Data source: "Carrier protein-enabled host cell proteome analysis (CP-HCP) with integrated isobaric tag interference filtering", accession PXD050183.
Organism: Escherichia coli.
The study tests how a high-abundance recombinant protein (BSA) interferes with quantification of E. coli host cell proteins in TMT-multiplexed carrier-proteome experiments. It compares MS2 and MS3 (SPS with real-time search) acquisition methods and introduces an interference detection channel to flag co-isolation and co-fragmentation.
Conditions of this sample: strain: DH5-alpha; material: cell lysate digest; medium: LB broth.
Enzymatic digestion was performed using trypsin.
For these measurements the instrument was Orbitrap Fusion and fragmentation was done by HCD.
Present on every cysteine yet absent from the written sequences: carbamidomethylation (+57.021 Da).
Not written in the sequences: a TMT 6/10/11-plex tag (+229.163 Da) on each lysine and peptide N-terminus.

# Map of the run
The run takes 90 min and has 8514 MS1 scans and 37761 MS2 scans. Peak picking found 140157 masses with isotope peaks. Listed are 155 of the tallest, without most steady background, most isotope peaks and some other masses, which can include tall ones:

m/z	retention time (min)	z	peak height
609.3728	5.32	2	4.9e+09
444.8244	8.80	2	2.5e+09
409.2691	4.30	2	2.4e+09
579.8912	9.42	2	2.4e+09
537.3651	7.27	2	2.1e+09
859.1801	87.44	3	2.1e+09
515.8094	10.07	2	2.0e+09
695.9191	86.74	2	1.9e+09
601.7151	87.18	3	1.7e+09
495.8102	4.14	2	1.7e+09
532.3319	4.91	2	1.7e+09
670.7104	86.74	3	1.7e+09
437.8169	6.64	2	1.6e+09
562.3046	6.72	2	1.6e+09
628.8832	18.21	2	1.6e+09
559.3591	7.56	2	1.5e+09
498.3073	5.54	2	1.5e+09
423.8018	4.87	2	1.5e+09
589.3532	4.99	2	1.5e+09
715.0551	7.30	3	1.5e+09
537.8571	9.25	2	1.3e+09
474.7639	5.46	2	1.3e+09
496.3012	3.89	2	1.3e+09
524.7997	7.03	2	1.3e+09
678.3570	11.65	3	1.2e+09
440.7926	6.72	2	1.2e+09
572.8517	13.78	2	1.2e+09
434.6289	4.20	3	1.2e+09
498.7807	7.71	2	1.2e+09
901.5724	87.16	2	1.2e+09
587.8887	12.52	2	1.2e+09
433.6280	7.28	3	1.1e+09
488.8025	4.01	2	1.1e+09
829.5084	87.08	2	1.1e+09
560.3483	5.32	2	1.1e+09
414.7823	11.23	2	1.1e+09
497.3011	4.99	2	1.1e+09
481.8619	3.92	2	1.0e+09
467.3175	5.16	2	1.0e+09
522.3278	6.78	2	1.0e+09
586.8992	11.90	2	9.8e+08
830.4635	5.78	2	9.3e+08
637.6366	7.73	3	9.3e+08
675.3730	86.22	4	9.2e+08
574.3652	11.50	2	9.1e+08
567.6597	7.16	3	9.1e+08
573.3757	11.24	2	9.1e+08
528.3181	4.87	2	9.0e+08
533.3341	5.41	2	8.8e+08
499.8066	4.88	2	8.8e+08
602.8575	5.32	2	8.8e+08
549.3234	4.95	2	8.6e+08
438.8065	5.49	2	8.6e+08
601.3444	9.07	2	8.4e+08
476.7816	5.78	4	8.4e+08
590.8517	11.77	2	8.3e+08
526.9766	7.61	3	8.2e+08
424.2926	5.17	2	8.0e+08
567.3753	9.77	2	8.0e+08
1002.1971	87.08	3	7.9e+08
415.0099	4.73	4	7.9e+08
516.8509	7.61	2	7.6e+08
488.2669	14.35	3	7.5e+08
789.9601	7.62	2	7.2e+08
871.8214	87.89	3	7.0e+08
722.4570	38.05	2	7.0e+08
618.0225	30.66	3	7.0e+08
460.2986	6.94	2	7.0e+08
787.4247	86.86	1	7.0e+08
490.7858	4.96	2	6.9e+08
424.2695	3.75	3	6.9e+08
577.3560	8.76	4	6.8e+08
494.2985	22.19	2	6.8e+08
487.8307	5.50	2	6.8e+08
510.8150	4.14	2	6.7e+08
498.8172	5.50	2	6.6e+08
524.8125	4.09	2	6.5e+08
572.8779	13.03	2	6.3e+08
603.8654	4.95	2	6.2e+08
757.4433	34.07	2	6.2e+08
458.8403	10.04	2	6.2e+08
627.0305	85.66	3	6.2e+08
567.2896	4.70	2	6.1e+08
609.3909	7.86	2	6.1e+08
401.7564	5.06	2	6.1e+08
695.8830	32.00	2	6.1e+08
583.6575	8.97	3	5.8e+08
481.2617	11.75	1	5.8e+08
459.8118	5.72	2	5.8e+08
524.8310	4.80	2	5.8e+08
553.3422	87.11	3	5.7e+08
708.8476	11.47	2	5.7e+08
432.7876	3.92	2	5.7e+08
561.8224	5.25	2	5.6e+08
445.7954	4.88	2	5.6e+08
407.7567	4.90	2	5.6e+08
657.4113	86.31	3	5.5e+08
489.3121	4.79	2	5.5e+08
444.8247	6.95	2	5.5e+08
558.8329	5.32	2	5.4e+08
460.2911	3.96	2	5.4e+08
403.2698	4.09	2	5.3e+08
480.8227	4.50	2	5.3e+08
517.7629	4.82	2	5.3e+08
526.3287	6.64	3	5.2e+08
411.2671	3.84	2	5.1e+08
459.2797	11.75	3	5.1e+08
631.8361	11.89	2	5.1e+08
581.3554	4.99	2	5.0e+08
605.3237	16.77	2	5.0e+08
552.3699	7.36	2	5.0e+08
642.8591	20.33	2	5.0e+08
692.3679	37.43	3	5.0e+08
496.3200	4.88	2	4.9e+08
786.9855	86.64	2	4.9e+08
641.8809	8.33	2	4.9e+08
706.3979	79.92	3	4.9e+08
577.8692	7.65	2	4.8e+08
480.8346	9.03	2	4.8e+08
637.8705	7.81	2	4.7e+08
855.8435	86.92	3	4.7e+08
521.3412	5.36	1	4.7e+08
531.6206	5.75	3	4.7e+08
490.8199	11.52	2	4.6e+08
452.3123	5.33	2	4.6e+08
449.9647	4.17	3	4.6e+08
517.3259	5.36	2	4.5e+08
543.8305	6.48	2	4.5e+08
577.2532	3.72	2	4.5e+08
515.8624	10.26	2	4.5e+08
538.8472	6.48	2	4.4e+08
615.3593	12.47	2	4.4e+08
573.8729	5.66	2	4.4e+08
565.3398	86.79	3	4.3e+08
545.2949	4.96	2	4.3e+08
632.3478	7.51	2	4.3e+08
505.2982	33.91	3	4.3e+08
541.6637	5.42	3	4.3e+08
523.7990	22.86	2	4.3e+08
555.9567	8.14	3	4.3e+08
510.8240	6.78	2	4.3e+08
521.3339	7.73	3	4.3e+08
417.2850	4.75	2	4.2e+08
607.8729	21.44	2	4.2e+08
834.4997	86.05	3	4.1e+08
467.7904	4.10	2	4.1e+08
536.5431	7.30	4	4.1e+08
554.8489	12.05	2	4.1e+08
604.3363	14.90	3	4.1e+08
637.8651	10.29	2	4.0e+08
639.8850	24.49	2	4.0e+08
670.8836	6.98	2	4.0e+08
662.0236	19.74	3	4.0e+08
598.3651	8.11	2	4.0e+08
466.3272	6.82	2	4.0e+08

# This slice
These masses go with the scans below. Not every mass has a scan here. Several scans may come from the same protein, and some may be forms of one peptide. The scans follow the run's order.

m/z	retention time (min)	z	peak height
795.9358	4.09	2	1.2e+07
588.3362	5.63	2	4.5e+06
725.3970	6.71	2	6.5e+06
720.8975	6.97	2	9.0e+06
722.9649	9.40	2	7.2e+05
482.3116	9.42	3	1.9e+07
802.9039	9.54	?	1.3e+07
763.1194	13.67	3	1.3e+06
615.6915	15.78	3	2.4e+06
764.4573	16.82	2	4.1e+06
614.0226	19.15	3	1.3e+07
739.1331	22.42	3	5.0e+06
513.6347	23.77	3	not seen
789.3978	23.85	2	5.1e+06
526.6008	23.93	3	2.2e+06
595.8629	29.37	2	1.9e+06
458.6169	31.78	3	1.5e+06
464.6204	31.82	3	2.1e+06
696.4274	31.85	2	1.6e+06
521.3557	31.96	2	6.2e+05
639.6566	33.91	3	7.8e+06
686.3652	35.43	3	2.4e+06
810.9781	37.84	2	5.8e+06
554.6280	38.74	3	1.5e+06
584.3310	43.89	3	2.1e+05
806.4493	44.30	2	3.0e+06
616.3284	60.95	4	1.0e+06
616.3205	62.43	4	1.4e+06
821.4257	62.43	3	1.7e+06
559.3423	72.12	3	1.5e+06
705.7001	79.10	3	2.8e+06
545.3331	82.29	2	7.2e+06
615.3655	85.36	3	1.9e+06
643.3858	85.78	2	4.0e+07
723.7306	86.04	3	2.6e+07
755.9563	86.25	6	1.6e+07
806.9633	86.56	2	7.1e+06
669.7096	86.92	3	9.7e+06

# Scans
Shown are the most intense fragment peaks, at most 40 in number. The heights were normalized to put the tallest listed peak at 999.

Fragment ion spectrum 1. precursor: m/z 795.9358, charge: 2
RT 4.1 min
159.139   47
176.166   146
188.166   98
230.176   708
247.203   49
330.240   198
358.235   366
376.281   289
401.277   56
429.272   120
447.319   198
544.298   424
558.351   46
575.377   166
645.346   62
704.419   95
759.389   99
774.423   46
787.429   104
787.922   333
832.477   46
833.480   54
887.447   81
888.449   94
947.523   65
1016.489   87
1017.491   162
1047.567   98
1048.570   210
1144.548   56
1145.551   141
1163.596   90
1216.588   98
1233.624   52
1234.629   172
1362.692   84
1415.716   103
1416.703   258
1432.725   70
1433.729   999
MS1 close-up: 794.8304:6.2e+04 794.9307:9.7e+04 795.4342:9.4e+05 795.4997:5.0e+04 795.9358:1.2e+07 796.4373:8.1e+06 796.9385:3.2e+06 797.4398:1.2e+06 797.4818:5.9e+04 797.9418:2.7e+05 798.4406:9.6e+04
Hits:
- QADTNQEQAK - 99%
Assigned peaks: a1 at 330.240; b1 at 358.235; y1 at 376.281; a2 at 401.277; b2 at 429.272; y2 at 447.319; b3 at 544.298; y3-NH3 at 558.351; y3 at 575.377; b4 at 645.346; y4 at 704.419; b5 at 759.389; precursor-NH3^2 at 787.429; y5 at 832.477; b6 at 887.447; b7 at 1016.489; y7 at 1047.567; b8 at 1144.548; y9 at 1233.624

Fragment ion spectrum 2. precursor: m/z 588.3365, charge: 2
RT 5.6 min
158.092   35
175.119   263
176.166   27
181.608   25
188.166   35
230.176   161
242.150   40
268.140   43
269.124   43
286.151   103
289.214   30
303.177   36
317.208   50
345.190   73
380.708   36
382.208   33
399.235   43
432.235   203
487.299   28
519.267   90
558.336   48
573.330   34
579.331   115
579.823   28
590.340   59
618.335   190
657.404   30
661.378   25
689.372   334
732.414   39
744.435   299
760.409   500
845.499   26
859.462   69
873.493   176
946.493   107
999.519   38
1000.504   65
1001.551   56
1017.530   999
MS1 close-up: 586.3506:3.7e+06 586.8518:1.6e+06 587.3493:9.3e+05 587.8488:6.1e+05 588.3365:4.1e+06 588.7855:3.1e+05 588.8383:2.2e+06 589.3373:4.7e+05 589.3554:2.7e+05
Hits:
- SDSVAALQR - 99%
Assigned peaks: y1-NH3 at 158.092; y1 at 175.119; int(LQ) at 242.150; y2-NH3 at 286.151; y2 at 303.177; b1 at 317.208; y3-NH3 at 399.235; b2 at 432.235; y4 at 487.299; b3 at 519.267; y5 at 558.336; precursor-H2O^2 at 579.331; precursor-NH3^2 at 579.823; a4 at 590.340; b4 at 618.335; y6 at 657.404; a5 at 661.378; b5 at 689.372; a6 at 732.414; y7 at 744.435; b6 at 760.409; a7 at 845.499; y8 at 859.462; b7 at 873.493; b8 at 1001.551

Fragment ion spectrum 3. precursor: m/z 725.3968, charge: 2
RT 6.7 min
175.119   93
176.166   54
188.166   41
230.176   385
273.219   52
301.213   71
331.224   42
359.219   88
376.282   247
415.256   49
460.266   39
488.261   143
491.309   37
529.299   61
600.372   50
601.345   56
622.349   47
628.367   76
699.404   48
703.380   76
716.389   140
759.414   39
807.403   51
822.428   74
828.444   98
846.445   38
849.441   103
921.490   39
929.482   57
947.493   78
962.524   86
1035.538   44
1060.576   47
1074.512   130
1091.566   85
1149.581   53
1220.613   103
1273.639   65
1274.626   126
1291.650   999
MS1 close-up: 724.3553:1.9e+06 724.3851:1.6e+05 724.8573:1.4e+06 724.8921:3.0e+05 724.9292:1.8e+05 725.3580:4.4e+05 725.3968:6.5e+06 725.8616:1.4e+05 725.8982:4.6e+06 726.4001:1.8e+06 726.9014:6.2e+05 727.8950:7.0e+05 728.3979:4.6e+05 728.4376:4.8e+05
Hits:
- ANGGVAEMDK - 99%
Assigned peaks: a1 at 273.219; b1 at 301.213; y1 at 376.282; b2 at 415.256; y2 at 491.309; b4 at 529.299; a5 at 600.372; y3 at 622.349; b5 at 628.367; b6 at 699.404; precursor-H2O^2 at 716.389; y5 at 822.428; b7 at 828.444; y6 at 921.490; y8 at 1035.538; b9 at 1074.512; y9 at 1149.581

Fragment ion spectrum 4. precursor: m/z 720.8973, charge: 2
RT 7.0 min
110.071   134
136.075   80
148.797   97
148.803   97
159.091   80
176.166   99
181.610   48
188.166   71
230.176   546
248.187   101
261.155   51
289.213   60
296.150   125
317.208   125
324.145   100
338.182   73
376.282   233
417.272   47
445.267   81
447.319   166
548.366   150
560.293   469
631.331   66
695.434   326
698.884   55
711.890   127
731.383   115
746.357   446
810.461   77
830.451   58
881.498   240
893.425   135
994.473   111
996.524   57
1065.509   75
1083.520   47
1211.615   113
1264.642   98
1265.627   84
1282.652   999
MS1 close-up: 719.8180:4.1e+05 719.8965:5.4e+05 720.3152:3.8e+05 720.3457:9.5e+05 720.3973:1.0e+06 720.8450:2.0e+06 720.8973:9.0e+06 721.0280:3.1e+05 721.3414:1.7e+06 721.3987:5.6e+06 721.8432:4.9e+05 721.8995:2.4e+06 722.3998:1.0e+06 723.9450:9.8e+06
Hits:
- SQDADFTAK - 99%
Assigned peaks: a1 at 289.213; b1 at 317.208; y1 at 376.282; a2 at 417.272; b2 at 445.267; y2 at 447.319; y3 at 548.366; b3 at 560.293; b4 at 631.331; y4 at 695.434; precursor-H2O^2 at 711.890; b5 at 746.357; y5 at 810.461; y6 at 881.498; b6 at 893.425; b7 at 994.473; y7 at 996.524; b8 at 1065.509

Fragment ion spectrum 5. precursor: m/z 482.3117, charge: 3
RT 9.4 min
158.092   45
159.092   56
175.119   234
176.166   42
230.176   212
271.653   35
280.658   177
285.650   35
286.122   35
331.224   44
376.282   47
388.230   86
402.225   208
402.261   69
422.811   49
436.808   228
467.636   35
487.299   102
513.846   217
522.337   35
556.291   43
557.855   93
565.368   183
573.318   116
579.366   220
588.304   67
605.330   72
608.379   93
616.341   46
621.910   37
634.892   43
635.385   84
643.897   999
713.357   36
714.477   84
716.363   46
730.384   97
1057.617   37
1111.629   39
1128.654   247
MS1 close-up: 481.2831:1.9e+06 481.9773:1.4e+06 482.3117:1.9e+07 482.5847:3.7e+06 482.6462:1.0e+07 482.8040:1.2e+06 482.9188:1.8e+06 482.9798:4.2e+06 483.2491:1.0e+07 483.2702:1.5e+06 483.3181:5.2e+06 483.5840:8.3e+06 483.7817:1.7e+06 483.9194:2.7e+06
Hits:
- TAIKPGMIR - 99%
Assigned peaks: y1-NH3 at 158.092; y1 at 175.119; b1 at 331.224; y3-NH3 at 402.225; b2 at 402.261; b4^2 at 436.808; b6^2 at 513.846; y7^2 at 522.337; y5-NH3 at 556.291; y8^2 at 557.855; y5 at 573.318; b7^2 at 579.366

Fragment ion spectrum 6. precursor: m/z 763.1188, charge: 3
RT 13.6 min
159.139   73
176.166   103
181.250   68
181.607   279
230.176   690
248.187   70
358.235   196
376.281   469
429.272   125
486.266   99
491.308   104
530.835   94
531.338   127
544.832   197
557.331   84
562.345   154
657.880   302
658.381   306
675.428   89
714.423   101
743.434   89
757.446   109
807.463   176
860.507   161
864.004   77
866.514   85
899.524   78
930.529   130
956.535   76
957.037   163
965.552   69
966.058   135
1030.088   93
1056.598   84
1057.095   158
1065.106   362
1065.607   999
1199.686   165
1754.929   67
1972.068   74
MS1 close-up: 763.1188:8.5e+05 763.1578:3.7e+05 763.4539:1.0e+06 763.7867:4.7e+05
Hits:
- QAQSSKPEIGQLADK - 99%
Assigned peaks: b1 at 358.235; y1 at 376.281; b2 at 429.272; y2 at 491.308; b6^2 at 544.832; b3 at 557.331; y3 at 562.345; b8^2 at 657.880; b8^2+i at 658.381; y4 at 675.428; b9^2 at 714.423; precursor-NH3^3 at 757.446; y6 at 860.507; b14^2 at 956.535; y14-NH3^2 at 957.037; y14^2 at 965.552; y14^2+i at 966.058; y9 at 1199.686

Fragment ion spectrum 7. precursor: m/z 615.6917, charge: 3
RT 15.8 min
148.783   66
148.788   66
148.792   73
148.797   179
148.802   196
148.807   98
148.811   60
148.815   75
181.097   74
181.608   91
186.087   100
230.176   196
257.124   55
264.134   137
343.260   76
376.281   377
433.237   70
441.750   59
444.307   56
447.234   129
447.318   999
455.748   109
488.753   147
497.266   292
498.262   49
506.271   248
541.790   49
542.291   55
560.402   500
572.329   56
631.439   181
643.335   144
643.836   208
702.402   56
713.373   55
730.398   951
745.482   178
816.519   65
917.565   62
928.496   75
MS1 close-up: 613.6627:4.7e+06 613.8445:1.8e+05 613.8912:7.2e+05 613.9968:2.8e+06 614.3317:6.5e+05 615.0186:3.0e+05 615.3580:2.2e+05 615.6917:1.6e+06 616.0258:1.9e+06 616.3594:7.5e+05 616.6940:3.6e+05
Hits:
- LTGDNPTTANAIAK - 99%
Assigned peaks: int(AN) at 186.087; b1 at 343.260; y1 at 376.281; b2 at 444.307; y2 at 447.318; y3 at 560.402; y4 at 631.439; a5 at 702.402; b5-NH3 at 713.373; b5 at 730.398; y5 at 745.482; y6 at 816.519; y7 at 917.565; b7 at 928.496

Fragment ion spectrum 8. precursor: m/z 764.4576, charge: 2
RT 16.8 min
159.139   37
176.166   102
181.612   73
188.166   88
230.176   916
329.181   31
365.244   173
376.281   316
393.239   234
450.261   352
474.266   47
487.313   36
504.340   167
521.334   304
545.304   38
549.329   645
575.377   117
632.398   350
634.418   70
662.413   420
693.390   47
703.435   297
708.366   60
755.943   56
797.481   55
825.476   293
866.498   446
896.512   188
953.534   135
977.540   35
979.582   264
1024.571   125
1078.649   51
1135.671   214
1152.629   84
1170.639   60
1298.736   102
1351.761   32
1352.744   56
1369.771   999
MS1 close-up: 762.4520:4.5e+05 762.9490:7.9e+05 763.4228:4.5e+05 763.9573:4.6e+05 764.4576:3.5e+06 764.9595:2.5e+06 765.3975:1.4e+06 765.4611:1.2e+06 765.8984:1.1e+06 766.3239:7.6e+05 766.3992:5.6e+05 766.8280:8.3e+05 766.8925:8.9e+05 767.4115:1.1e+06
Hits:
- YGVIYAGAQK - 99%
Assigned peaks: a1 at 365.244; y1 at 376.281; b1 at 393.239; b2 at 450.261; y2-NH3 at 487.313; y2 at 504.340; a3 at 521.334; b3 at 549.329; y3 at 575.377; y4 at 632.398; a4 at 634.418; b4 at 662.413; y5 at 703.435; precursor-NH3^2 at 755.943; a5 at 797.481; b5 at 825.476; y6 at 866.498; b6 at 896.512; b7 at 953.534; y7 at 979.582; b8 at 1024.571; y8 at 1078.649; y9 at 1135.671; b9 at 1152.629

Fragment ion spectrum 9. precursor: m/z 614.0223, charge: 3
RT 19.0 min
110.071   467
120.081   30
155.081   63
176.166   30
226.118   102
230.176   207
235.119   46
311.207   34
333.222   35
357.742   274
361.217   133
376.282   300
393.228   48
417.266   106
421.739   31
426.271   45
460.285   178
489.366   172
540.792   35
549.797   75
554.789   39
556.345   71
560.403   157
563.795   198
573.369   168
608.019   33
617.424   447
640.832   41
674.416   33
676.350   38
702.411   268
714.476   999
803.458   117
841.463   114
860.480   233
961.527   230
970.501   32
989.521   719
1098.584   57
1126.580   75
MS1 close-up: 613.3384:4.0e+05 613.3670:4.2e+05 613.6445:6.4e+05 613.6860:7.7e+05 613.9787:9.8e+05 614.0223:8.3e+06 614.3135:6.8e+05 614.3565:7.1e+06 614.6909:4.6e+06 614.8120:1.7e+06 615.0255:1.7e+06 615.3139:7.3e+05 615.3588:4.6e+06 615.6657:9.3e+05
Hits:
- MVLETGEHPGALK - 99%
Assigned peaks: Imm-H at 110.071; int(PG) at 155.081; int(PGA) at 226.118; int(HP) at 235.119; a1 at 333.222; y5^2 at 357.742; b1 at 361.217; y1 at 376.282; y6^2 at 426.271; b2 at 460.285; y2 at 489.366; b8-H2O^2 at 554.789; y3 at 560.403; b8^2 at 563.795; b3 at 573.369; precursor-H2O^3 at 608.019; y4 at 617.424; b10^2 at 640.832; a4 at 674.416; b11^2 at 676.350; b4 at 702.411; y5 at 714.476; b5 at 803.458; b6 at 860.480; a7 at 961.527; b7 at 989.521; a8 at 1098.584; b8 at 1126.580

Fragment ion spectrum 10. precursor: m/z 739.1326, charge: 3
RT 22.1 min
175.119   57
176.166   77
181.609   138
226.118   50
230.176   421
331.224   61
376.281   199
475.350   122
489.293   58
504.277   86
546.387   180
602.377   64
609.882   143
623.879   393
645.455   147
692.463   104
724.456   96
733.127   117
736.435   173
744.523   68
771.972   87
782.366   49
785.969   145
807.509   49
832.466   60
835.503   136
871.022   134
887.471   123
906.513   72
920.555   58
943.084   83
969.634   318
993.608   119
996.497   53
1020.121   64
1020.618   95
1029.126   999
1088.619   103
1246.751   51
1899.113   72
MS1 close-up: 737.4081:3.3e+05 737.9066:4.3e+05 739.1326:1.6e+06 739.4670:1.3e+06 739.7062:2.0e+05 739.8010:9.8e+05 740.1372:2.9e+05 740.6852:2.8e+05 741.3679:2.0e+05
Hits:
- TGTLTEGKPQVVAVK - 99%
Assigned peaks: int(PQ) at 226.118; b1 at 331.224; y1 at 376.281; y2 at 475.350; b3 at 489.293; y3 at 546.387; b4 at 602.377; b8^2 at 623.879; y4 at 645.455; y9^2 at 692.463; precursor-H2O^3 at 733.127; b10^2 at 736.435; y5 at 744.523; b11^2 at 785.969; y11^2 at 807.509; b6 at 832.466; b12^2 at 835.503; b13^2 at 871.022; b14^2 at 920.555; y14^2 at 943.084; y7 at 969.634; b8 at 1246.751

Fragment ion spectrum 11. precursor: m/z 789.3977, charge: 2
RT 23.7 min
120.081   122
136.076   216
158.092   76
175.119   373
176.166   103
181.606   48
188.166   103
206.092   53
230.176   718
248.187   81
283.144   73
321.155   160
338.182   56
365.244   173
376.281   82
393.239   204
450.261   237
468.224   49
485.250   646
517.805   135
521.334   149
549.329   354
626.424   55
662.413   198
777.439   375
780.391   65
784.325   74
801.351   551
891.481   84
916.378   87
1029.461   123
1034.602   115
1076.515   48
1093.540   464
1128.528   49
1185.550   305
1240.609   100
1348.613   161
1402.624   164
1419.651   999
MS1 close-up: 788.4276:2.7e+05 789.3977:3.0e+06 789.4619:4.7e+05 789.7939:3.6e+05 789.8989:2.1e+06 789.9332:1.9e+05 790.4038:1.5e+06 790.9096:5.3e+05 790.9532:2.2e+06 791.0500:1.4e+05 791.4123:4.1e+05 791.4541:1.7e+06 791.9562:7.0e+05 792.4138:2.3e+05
Hits:
- YGVIDNSDFYR - 99%
Assigned peaks: Imm-F at 120.081; Imm-Y at 136.076; y1-NH3 at 158.092; y1 at 175.119; y2-NH3 at 321.155; y2 at 338.182; a1 at 365.244; b1 at 393.239; b2 at 450.261; y3-NH3 at 468.224; y3 at 485.250; a3 at 521.334; b3 at 549.329; b4 at 662.413; b5 at 777.439; precursor-H2O^2 at 780.391; y6-NH3 at 784.325; y6 at 801.351; b6 at 891.481; y7 at 916.378; y8 at 1029.461; b8-NH3 at 1076.515; b8 at 1093.540; y9 at 1128.528; y10 at 1185.550; b9 at 1240.609

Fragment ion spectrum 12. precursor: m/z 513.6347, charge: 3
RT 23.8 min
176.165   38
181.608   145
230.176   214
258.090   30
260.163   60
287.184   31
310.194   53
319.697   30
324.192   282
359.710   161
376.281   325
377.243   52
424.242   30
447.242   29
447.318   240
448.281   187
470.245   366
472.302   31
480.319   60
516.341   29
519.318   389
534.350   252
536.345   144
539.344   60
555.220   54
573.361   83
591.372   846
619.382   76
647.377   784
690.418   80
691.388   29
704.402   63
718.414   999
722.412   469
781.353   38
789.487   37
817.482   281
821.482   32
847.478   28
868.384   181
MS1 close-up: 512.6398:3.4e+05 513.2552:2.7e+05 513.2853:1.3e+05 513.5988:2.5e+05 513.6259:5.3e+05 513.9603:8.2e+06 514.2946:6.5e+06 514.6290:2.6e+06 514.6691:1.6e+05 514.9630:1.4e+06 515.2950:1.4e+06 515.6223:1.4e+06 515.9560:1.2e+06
Hits:
- FAAQAVMGSAK - 99%
Assigned peaks: y4-H2O^2 at 287.184; y1 at 376.281; b1 at 377.243; y2 at 447.318; b2 at 448.281; y3-H2O at 516.341; b3 at 519.318; y3 at 534.350; y4-H2O at 573.361; y4 at 591.372; a4 at 619.382; b4 at 647.377; a5 at 690.418; y5-H2O at 704.402; b5 at 718.414; y5 at 722.412; a6 at 789.487; b6 at 817.482; y6 at 821.482

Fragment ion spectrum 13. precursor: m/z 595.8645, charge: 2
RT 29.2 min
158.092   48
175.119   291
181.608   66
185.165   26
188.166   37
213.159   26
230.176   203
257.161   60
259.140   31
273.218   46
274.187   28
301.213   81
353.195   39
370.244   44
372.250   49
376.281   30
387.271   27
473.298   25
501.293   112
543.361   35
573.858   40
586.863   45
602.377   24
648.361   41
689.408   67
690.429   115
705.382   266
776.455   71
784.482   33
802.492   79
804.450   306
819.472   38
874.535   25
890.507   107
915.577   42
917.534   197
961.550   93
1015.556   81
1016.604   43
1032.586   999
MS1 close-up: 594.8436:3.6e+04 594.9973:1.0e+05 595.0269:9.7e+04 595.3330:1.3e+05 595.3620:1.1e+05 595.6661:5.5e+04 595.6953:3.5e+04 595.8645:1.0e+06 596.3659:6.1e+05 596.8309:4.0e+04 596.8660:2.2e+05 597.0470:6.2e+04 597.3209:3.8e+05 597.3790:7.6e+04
Hits:
- AAEFGVLVR - 99%
Assigned peaks: y1-NH3 at 158.092; y1 at 175.119; int(VL-CO) at 185.165; int(VL) at 213.159; y2-NH3 at 257.161; y2 at 274.187; b1 at 301.213; y3-NH3 at 370.244; b2 at 372.250; y3 at 387.271; a3 at 473.298; b3 at 501.293; y5 at 543.361; precursor-H2O^2 at 586.863; b4 at 648.361; y6 at 690.429; b5 at 705.382; a6 at 776.455; b6 at 804.450; y7 at 819.472; y8 at 890.507; b7 at 917.534; b8 at 1016.604

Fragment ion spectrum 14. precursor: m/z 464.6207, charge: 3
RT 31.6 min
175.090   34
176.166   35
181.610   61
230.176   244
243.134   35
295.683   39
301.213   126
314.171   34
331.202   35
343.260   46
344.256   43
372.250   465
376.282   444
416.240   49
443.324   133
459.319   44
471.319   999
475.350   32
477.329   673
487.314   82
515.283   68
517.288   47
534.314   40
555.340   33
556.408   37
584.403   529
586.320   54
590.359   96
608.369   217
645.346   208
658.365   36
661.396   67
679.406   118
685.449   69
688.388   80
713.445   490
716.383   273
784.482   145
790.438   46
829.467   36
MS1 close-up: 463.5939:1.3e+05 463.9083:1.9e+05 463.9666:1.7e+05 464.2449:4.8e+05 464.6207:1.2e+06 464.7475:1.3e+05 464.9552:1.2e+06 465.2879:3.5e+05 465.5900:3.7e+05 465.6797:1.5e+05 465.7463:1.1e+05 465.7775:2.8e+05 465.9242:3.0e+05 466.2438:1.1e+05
Hits:
- AAVIEAMTK - 99%
Assigned peaks: y3-H2O^2 at 295.683; b1 at 301.213; y4-H2O^2 at 331.202; a2 at 344.256; b2 at 372.250; y1 at 376.282; a3 at 443.324; y2-H2O at 459.319; b3 at 471.319; y2 at 477.329; a4 at 556.408; b4 at 584.403; y3-H2O at 590.359; y3 at 608.369; y4-H2O at 661.396; y4 at 679.406; a5 at 685.449; b5 at 713.445; b6 at 784.482; y5-H2O at 790.438

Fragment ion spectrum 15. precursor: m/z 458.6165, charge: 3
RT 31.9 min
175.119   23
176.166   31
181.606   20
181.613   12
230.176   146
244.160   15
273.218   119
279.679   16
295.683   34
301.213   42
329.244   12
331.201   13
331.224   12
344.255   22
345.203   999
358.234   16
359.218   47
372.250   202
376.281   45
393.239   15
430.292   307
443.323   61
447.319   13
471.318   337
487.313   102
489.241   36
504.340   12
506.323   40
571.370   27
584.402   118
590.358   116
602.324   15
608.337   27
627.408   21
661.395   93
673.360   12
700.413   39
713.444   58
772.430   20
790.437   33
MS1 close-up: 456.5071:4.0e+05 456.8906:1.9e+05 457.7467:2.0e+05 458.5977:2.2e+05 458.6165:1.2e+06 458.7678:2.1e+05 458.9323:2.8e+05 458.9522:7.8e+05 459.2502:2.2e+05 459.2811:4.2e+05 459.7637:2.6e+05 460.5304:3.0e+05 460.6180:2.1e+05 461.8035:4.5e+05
Relative to scan 14, this peptide measures about 18.01 Da lighter. Shared peaks include that scan's b1, b2, b3, b4, b5 and y1. Moved by the same mass: that scan's y3 to 590.358, y4 to 661.395.
Hits:
- AAVIEAMT[Dehydrated]K - 85%
Assigned peaks: a1 at 273.218; y3^2 at 295.683; b1 at 301.213; y4^2 at 331.201; a2 at 344.255; b2 at 372.250; y1 at 376.281; a3 at 443.323; b3 at 471.318; b4 at 584.402; y3 at 590.358; y4 at 661.395; b5 at 713.444; y5-H2O at 772.430; y5 at 790.437

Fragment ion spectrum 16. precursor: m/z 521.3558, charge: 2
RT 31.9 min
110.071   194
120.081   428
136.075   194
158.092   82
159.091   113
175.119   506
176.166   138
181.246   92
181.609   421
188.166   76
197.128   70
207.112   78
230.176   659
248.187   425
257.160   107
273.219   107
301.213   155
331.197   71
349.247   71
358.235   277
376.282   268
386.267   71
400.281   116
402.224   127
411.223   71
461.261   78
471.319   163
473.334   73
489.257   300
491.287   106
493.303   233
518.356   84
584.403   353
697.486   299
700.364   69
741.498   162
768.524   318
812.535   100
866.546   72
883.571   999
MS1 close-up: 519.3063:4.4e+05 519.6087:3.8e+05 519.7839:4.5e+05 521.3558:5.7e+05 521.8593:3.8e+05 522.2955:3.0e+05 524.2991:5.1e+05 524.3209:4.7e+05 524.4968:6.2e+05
Hits:
- AVALLAVR - 99%
Assigned peaks: y1-NH3 at 158.092; y1 at 175.119; y2-NH3 at 257.160; a1 at 273.219; b1 at 301.213; b2 at 400.281; b3 at 471.319; b4 at 584.403; b5 at 697.486; y7 at 741.498; b6 at 768.524

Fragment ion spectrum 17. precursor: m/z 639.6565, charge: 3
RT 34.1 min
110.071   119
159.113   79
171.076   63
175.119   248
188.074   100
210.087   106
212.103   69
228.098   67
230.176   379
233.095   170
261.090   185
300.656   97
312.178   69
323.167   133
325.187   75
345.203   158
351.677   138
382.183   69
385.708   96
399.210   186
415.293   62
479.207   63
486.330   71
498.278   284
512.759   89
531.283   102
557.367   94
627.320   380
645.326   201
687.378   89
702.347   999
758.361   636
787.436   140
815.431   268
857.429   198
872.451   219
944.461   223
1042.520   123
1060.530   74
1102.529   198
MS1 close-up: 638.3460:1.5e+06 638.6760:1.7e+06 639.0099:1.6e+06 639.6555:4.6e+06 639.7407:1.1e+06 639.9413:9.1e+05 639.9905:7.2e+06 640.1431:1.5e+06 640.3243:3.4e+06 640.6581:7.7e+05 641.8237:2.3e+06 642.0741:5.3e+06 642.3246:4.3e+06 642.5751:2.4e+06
Hits:
- DWNGLGTSVMEVSHR - 99%
Assigned peaks: Imm-H at 110.071; y1 at 175.119; int(ME-CO) at 233.095; int(ME) at 261.090; y2 at 312.178; y3-NH3 at 382.183; y3 at 399.210; y4 at 498.278; y5 at 627.320; b3 at 645.326; b4 at 702.347; y6 at 758.361; b5 at 815.431; y7 at 857.429; b6 at 872.451; y8 at 944.461; b8-H2O at 1042.520; b8 at 1060.530; y10 at 1102.529

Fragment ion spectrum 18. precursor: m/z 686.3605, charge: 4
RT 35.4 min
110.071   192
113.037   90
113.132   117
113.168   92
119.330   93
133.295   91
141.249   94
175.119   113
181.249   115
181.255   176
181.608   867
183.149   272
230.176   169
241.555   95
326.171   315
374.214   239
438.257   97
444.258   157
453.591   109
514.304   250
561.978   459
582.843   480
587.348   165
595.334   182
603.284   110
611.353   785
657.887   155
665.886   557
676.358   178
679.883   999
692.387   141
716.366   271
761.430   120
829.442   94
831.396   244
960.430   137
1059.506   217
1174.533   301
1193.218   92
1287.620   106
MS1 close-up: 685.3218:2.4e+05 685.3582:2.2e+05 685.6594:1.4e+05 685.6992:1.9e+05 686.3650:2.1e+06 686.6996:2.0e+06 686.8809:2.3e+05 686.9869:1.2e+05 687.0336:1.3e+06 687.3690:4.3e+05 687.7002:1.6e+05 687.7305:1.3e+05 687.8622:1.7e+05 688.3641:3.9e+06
Hits:
- SFLDKDGHPIDVEDINDQAR - 99%
Assigned peaks: Imm-H at 110.071; y1 at 175.119; int(PID) at 326.171; y3 at 374.214; b8^3 at 453.591; b11^3 at 561.978; b6^2 at 582.843; y5 at 603.284; b7^2 at 611.353; b14^3 at 676.358; b8^2 at 679.883; b4 at 692.387; y6 at 716.366; y7 at 831.396; y8 at 960.430; y9 at 1059.506; y10 at 1174.533; y11 at 1287.620

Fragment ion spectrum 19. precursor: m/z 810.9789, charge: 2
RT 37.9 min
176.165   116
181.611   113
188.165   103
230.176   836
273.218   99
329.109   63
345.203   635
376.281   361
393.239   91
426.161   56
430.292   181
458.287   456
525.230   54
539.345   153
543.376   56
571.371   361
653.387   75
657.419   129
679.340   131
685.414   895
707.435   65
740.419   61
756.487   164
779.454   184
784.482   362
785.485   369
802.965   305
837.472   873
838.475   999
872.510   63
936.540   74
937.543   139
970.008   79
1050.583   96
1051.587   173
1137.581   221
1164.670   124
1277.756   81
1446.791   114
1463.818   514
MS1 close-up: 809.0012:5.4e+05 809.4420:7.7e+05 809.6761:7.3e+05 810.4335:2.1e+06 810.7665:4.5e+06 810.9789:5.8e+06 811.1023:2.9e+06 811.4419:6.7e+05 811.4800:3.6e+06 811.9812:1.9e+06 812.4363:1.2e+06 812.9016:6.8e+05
Hits:
- DLLNVPSNYK - 99%
Assigned peaks: b1 at 345.203; y1 at 376.281; a2 at 430.292; b2 at 458.287; y2 at 539.345; a3 at 543.376; b3 at 571.371; y3 at 653.387; a4 at 657.419; b4 at 685.414; y4 at 740.419; a5 at 756.487; b5 at 784.482; b5+i at 785.485; y5 at 837.472; y6 at 936.540; y7 at 1050.583

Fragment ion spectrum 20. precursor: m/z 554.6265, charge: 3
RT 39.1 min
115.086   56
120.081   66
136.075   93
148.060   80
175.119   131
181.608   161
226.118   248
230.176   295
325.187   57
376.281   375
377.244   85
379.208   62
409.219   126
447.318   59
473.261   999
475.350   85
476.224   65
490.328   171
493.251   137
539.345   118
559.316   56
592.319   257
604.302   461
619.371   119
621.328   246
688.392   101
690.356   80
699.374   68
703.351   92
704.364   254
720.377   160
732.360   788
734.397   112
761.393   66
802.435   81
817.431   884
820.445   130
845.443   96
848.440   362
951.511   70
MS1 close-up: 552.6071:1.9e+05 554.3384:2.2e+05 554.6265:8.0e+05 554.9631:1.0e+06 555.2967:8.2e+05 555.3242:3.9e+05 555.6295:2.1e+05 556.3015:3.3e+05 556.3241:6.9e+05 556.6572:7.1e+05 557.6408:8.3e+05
Hits:
- AGDMQLPQVNGFR - 99%
Assigned peaks: Imm-F at 120.081; y1 at 175.119; int(PQ) at 226.118; int(PQV) at 325.187; y3 at 379.208; y7^2 at 409.219; y4-NH3 at 476.224; y4 at 493.251; y5 at 592.319; b4 at 604.302; y6-NH3 at 703.351; a5 at 704.364; y6 at 720.377; b5 at 732.360; y7 at 817.431; b6 at 845.443

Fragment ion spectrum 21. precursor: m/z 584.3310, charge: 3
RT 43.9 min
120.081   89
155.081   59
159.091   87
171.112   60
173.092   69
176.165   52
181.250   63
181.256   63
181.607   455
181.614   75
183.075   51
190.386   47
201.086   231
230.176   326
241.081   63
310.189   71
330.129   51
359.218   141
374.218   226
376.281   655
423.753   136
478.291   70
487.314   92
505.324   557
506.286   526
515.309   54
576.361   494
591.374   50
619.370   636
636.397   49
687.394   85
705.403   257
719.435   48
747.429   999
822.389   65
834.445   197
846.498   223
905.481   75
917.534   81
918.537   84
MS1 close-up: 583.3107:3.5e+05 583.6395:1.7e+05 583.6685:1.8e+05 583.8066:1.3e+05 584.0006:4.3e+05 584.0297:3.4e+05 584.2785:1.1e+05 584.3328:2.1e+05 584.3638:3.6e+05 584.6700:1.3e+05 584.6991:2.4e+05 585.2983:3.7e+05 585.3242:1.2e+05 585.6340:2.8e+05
Hits:
- EFIQVAEEAEK - 99%
Assigned peaks: Imm-F at 120.081; int(VA) at 171.112; int(AE-CO) at 173.092; int(AE) at 201.086; int(AEE) at 330.129; b1 at 359.218; y1 at 376.281; a2 at 478.291; y2-H2O at 487.314; y2 at 505.324; b2 at 506.286; y3 at 576.361; a3 at 591.374; b3 at 619.370; y4-H2O at 687.394; y4 at 705.403; a4 at 719.435; b4 at 747.429; y5 at 834.445; b5 at 846.498; y6 at 905.481; b6 at 917.534; b6+i at 918.537

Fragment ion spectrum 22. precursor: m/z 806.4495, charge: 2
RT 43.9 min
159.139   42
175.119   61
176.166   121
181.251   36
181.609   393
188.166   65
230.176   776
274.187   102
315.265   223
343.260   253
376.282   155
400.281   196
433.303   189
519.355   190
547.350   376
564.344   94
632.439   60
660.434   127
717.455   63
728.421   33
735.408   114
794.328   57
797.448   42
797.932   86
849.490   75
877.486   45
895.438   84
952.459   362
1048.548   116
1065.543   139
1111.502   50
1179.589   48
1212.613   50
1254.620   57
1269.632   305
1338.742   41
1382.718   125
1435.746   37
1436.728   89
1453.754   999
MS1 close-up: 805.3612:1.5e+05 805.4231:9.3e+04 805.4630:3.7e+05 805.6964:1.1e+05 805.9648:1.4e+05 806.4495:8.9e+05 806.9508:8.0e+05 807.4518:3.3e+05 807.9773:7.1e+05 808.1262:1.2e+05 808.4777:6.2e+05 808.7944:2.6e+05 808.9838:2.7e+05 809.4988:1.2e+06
Hits:
- IGFIGCGNMGK - 99%
Assigned peaks: a1 at 315.265; b1 at 343.260; y1 at 376.282; b2 at 400.281; y2 at 433.303; a3 at 519.355; b3 at 547.350; y3 at 564.344; a4 at 632.439; b4 at 660.434; b5 at 717.455; y5 at 735.408; precursor-H2O^2 at 797.448; precursor-NH3^2 at 797.932; a6 at 849.490; b6 at 877.486; y6 at 895.438; y7 at 952.459; b8 at 1048.548; y8 at 1065.543; b9 at 1179.589; y9 at 1212.613; y10 at 1269.632

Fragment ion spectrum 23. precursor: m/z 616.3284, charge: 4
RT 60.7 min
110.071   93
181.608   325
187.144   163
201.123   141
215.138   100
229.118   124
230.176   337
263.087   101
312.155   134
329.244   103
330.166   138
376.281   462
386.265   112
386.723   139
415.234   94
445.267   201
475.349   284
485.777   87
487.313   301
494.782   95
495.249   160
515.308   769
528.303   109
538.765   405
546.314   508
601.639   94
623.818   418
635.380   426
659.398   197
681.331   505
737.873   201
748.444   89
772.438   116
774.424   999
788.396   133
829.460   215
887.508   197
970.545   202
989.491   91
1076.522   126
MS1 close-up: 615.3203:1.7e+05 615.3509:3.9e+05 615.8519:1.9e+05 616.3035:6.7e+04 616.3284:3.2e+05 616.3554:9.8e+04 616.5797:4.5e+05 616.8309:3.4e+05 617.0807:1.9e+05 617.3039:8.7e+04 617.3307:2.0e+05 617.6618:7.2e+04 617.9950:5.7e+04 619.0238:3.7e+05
Hits:
- SQTIDLTLDGLSCGHCVK - 99%
Assigned peaks: Imm-H at 110.071; int(TI-CO) at 187.144; int(LS) at 201.123; int(TI) at 215.138; int(ID) at 229.118; int(TID-H2O) at 312.155; int(TID) at 330.166; y1 at 376.281; y4^2 at 386.723; y5^2 at 415.234; b2 at 445.267; y2 at 475.349; y6^2 at 495.249; b3-H2O at 528.303; y7^2 at 538.765; b3 at 546.314; y9^2 at 623.818; y3 at 635.380; b4 at 659.398; y10^2 at 681.331; y11^2 at 737.873; y4 at 772.438; b5 at 774.424; y12^2 at 788.396; y5 at 829.460; b6 at 887.508; b7-H2O at 970.545; y6 at 989.491; y7 at 1076.522

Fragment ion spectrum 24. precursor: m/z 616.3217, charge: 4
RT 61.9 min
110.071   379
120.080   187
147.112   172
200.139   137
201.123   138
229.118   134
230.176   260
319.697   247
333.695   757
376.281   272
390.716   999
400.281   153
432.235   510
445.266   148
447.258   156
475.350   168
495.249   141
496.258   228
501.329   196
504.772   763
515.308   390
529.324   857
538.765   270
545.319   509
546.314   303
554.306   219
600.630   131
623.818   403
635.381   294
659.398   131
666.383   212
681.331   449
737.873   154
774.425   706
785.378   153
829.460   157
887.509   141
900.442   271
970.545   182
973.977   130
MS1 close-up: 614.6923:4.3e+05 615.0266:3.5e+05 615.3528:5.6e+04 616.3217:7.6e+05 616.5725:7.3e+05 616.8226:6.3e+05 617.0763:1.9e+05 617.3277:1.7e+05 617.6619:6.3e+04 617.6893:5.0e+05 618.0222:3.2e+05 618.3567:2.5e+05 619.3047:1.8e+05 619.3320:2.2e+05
Same precursor as scan 23. Recurring here: that scan's y2, y3, y5, y6^2, y7^2, y9^2, y10^2 and y11^2.
Hits:
- SQTIDLTLDGLSCGHCVK - 90%
Assigned peaks: Imm-H at 110.071; y1 at 376.281; b2 at 445.266; y2 at 475.350; y6^2 at 495.249; y7^2 at 538.765; b3 at 546.314; y9^2 at 623.818; y3 at 635.381; b4 at 659.398; y10^2 at 681.331; y11^2 at 737.873; b5 at 774.425; y5 at 829.460; b6 at 887.509; b7-H2O at 970.545

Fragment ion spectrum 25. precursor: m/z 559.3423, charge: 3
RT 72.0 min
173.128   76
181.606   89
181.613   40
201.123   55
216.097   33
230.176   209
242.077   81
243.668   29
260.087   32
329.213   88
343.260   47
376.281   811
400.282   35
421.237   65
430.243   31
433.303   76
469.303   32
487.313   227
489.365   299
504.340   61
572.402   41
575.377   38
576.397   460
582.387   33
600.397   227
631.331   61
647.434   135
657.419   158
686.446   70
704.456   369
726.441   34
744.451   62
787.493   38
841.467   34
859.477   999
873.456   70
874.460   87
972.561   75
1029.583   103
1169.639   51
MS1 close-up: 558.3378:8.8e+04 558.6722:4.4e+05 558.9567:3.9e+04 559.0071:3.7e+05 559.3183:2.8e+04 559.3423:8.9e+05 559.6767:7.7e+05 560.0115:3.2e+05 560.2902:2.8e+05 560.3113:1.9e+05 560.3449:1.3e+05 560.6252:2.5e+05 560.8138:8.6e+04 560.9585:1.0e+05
Hits:
- LGSIGSDLGASIK - 99%
Assigned peaks: b1 at 343.260; y1 at 376.281; b2 at 400.282; b3-H2O at 469.303; b3 at 487.313; y2 at 489.365; a4 at 572.402; y3 at 576.397; b4-H2O at 582.387; b4 at 600.397; y4 at 647.434; b5 at 657.419; y5-H2O at 686.446; y5 at 704.456; b6-H2O at 726.441; b6 at 744.451; b7-H2O at 841.467; b7 at 859.477; b8 at 972.561; b9 at 1029.583; b11-H2O at 1169.639

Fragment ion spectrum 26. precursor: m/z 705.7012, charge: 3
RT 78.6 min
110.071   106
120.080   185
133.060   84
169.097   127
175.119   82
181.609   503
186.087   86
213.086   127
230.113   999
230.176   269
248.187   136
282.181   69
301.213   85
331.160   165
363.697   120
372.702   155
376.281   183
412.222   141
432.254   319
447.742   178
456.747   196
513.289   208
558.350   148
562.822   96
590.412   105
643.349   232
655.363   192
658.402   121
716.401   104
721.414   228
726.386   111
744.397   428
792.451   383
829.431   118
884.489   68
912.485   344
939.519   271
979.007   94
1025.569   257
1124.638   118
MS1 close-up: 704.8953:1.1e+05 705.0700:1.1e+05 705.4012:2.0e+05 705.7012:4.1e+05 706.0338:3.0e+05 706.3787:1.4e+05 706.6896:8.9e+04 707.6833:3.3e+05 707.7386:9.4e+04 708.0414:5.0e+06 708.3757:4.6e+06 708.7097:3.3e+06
Hits:
- AMPNTPALVNAGMTSVTPN - 99%
Assigned peaks: y1 at 133.060; int(PA) at 169.097; int(NA) at 186.087; y2-NH3 at 213.086; y2 at 230.113; int(PAL) at 282.181; b1 at 301.213; y3 at 331.160; y4-H2O at 412.222; b2 at 432.254; b4 at 643.349; a5 at 716.401; b5-H2O at 726.386; b5 at 744.397; a7 at 884.489; b7 at 912.485; b8 at 1025.569; b9 at 1124.638

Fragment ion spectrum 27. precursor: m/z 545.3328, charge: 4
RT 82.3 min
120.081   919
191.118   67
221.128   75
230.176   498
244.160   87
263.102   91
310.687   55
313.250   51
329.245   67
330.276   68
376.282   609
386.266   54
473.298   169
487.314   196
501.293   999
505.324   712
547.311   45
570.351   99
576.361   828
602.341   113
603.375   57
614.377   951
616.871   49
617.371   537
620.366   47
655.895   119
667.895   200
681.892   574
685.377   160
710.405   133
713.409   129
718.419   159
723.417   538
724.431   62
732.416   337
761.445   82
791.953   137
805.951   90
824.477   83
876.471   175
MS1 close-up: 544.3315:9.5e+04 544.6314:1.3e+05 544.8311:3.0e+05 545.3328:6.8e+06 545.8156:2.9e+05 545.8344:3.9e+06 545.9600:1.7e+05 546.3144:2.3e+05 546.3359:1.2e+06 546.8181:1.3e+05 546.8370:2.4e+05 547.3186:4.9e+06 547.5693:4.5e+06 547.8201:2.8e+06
Hits: unidentified

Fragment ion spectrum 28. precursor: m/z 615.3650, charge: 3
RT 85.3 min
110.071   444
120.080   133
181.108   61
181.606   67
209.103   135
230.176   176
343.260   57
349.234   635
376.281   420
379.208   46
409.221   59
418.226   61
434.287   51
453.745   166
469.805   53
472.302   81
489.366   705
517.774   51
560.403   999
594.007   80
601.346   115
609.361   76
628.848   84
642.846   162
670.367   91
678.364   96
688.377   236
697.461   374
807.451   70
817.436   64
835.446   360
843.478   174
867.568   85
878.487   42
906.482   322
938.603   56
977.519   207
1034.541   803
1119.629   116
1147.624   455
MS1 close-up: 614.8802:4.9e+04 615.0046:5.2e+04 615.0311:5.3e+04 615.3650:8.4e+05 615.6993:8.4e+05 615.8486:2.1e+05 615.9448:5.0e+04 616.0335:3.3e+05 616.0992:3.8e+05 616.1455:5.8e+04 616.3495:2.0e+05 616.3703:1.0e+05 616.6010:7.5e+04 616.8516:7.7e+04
Hits:
- LEESFAAGLHALK - 99%
Assigned peaks: Imm-H at 110.071; Imm-F at 120.080; int(HA-CO) at 181.108; int(HA) at 209.103; b1 at 343.260; y4^2 at 349.234; y1 at 376.281; y6^2 at 434.287; y7^2 at 469.805; b2 at 472.302; y2 at 489.366; y3 at 560.403; b3 at 601.346; precursor-H2O^3 at 609.361; b10^2 at 642.846; b4-H2O at 670.367; b11^2 at 678.364; b4 at 688.377; y4 at 697.461; a5 at 807.451; b5-H2O at 817.436; b5 at 835.446; y6 at 867.568; a6 at 878.487; b6 at 906.482; y7 at 938.603; b7 at 977.519; b8 at 1034.541; a9 at 1119.629; b9 at 1147.624

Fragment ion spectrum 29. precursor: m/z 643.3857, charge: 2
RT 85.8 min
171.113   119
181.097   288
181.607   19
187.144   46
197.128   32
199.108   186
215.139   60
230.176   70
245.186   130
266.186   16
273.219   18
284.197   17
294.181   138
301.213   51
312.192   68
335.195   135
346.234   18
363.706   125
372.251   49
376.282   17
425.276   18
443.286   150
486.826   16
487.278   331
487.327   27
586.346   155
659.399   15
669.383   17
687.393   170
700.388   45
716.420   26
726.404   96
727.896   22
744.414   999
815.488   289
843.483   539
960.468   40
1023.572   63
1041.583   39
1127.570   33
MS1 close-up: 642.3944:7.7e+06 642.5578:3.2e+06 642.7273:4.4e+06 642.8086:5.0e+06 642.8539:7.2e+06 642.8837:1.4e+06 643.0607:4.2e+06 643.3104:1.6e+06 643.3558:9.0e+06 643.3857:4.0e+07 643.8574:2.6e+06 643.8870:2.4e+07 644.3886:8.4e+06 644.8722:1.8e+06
Hits:
- RGVDSVPTLL - 70%
- RGDVSVPTLL - 10%
Assigned peaks for the leading candidate: int(PT-CO) at 171.113; int(PT-H2O) at 181.097; int(TL-CO) at 187.144; int(VP) at 197.128; int(PT) at 199.108; int(TL) at 215.139; y2 at 245.186; int(PTL-H2O) at 294.181; int(PTL) at 312.192; y3 at 346.234; b5-H2O^2 at 363.706; b2-H2O at 425.276; b2 at 443.286; a5 at 716.420; b5-H2O at 726.404; b5 at 744.414; a6 at 815.488; b6 at 843.483; b8-H2O at 1023.572; b8 at 1041.583

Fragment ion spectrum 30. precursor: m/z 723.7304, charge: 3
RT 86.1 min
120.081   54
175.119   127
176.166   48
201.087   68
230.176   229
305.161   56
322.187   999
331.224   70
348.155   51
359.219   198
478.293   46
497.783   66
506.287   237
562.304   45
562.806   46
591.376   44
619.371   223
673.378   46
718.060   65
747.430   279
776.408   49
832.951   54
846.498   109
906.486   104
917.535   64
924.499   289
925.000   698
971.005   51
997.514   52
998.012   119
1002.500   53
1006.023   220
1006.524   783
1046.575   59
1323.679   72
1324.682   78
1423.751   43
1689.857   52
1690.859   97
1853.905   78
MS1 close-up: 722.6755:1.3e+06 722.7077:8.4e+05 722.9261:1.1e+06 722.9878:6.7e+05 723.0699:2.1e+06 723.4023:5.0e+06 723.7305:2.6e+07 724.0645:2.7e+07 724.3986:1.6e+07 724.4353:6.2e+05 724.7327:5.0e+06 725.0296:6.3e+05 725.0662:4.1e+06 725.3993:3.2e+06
Compared with scan 21, this peptide measures about 418.20 Da heavier. Recurring here: that scan's b1, b2, b3, b4, b5 and b6. Shifted by that mass: that scan's y6 to 1323.679 (y9 here).
Hits:
- EFIQVAEEAEKDFR - 99%
Assigned peaks: Imm-F at 120.081; y1 at 175.119; int(AE) at 201.087; y2-NH3 at 305.161; y2 at 322.187; a1 at 331.224; b1 at 359.219; a2 at 478.293; y6^2 at 497.783; b2 at 506.287; y7^2 at 562.304; y7^2+i at 562.806; a3 at 591.376; b3 at 619.371; int(AEKD) at 673.378; precursor-NH3^3 at 718.060; b4 at 747.430; b5 at 846.498; y5-NH3 at 906.486; b6 at 917.535; b12^2 at 924.499; b7 at 1046.575; y9 at 1323.679; y9+i at 1324.682

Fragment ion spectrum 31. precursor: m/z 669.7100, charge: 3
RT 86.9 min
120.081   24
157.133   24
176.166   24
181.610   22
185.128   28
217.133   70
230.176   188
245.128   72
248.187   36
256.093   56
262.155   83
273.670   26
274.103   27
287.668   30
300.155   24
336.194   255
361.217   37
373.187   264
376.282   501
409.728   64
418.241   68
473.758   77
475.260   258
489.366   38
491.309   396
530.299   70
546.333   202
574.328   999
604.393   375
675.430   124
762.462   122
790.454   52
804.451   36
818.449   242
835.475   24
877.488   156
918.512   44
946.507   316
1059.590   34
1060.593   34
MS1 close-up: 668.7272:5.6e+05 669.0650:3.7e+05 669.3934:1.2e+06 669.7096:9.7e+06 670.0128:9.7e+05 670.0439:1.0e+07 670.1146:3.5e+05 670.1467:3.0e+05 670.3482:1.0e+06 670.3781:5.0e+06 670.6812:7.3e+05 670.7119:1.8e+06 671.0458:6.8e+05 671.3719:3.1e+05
Hits:
- MNVPFQLADSALDK - 99%
Assigned peaks: Imm-F at 120.081; int(LA-CO) at 157.133; int(LA) at 185.128; b1 at 361.217; y1 at 376.282; b2 at 475.260; y2 at 491.309; a3 at 546.333; b3 at 574.328; y3 at 604.393; y4 at 675.430; y5 at 762.462; a5 at 790.454; b5 at 818.449; y6 at 877.488; a6 at 918.512; b6 at 946.507; b7 at 1059.590; b7+i at 1060.593

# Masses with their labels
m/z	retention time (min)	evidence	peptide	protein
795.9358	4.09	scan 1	QADTNQEQAK	tatA
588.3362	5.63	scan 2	SDSVAALQR	copA
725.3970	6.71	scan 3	ANGGVAEMDK	serC
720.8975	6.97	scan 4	SQDADFTAK	tatA
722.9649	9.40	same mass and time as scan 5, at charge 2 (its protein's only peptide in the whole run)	TAIKPGMIR	atpC (rests on one peptide)
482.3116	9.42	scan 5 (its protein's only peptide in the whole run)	TAIKPGMIR	atpC (rests on one peptide)
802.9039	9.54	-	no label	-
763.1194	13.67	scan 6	QAQSSKPEIGQLADK	copA
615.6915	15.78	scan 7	LTGDNPTTANAIAK	copA
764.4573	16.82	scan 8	YGVIYAGAQK	serC
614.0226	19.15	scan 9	MVLETGEHPGALK	proC
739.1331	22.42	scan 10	TGTLTEGKPQVVAVK	copA
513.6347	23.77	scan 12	FAAQAVMGSAK	proC
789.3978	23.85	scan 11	YGVIDNSDFYR	serC
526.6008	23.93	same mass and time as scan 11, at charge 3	YGVIDNSDFYR	serC
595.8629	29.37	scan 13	AAEFGVLVR	copA
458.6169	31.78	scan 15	AAVIEAMT[Dehydrated]K	proC
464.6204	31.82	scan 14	AAVIEAMTK	proC
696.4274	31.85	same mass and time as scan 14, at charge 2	AAVIEAMTK	proC
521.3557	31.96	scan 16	AVALLAVR	copA
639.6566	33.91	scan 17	DWNGLGTSVMEVSHR	serC
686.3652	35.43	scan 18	SFLDKDGHPIDVEDINDQAR	ybjD
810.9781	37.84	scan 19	DLLNVPSNYK	serC
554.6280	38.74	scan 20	AGDMQLPQVNGFR	copA
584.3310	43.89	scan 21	EFIQVAEEAEK	serC
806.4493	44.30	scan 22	IGFIGCGNMGK	proC
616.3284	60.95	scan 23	SQTIDLTLDGLSCGHCVK	copA
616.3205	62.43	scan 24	SQTIDLTLDGLSCGHCVK	copA
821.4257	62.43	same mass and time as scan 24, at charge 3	SQTIDLTLDGLSCGHCVK	copA
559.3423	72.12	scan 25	LGSIGSDLGASIK	tatA
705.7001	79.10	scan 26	AMPNTPALVNAGMTSVTPN	proC
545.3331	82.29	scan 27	no label	-
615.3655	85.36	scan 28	LEESFAAGLHALK	serC
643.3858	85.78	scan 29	RGVDSVPTLL (uncertain)	ybjD, if the peptide is right
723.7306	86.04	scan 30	EFIQVAEEAEKDFR	serC
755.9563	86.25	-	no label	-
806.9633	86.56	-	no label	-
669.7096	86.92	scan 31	MNVPFQLADSALDK	serC

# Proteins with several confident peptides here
- Scans 1, 4 and 25: 3 peptides of Sec-independent protein translocase protein TatA (tatA, P69430). These scans cover residues 25-37, 54-62 and 68-77 of its 89 residues.
- Scans 2, 6, 7, 10, 13, 16, 20, 23 and 24: 8 peptides of Copper-exporting P-type ATPase (copA, Q59385). These scans cover residues 2-19, 421-435, 498-506, 525-539, 572-584, 641-648, 653-661 and 672-685 of its 834 residues.
- Scans 3, 8, 11, 17, 19, 21, 28, 30 and 31: 9 peptides of Phosphoserine aminotransferase (serC, Q8XEA7). These scans cover residues 28-42, 45-68, 189-198, 258-267, 277-287, 298-311 and 314-326 of its 362 residues.
- Scans 9, 12, 14, 15, 22 and 26: 5 peptides of Pyrroline-5-carboxylate reductase (proC, P0A9L8). These scans cover residues 5-15, 118-136, 203-226 and 250-258 of its 269 residues.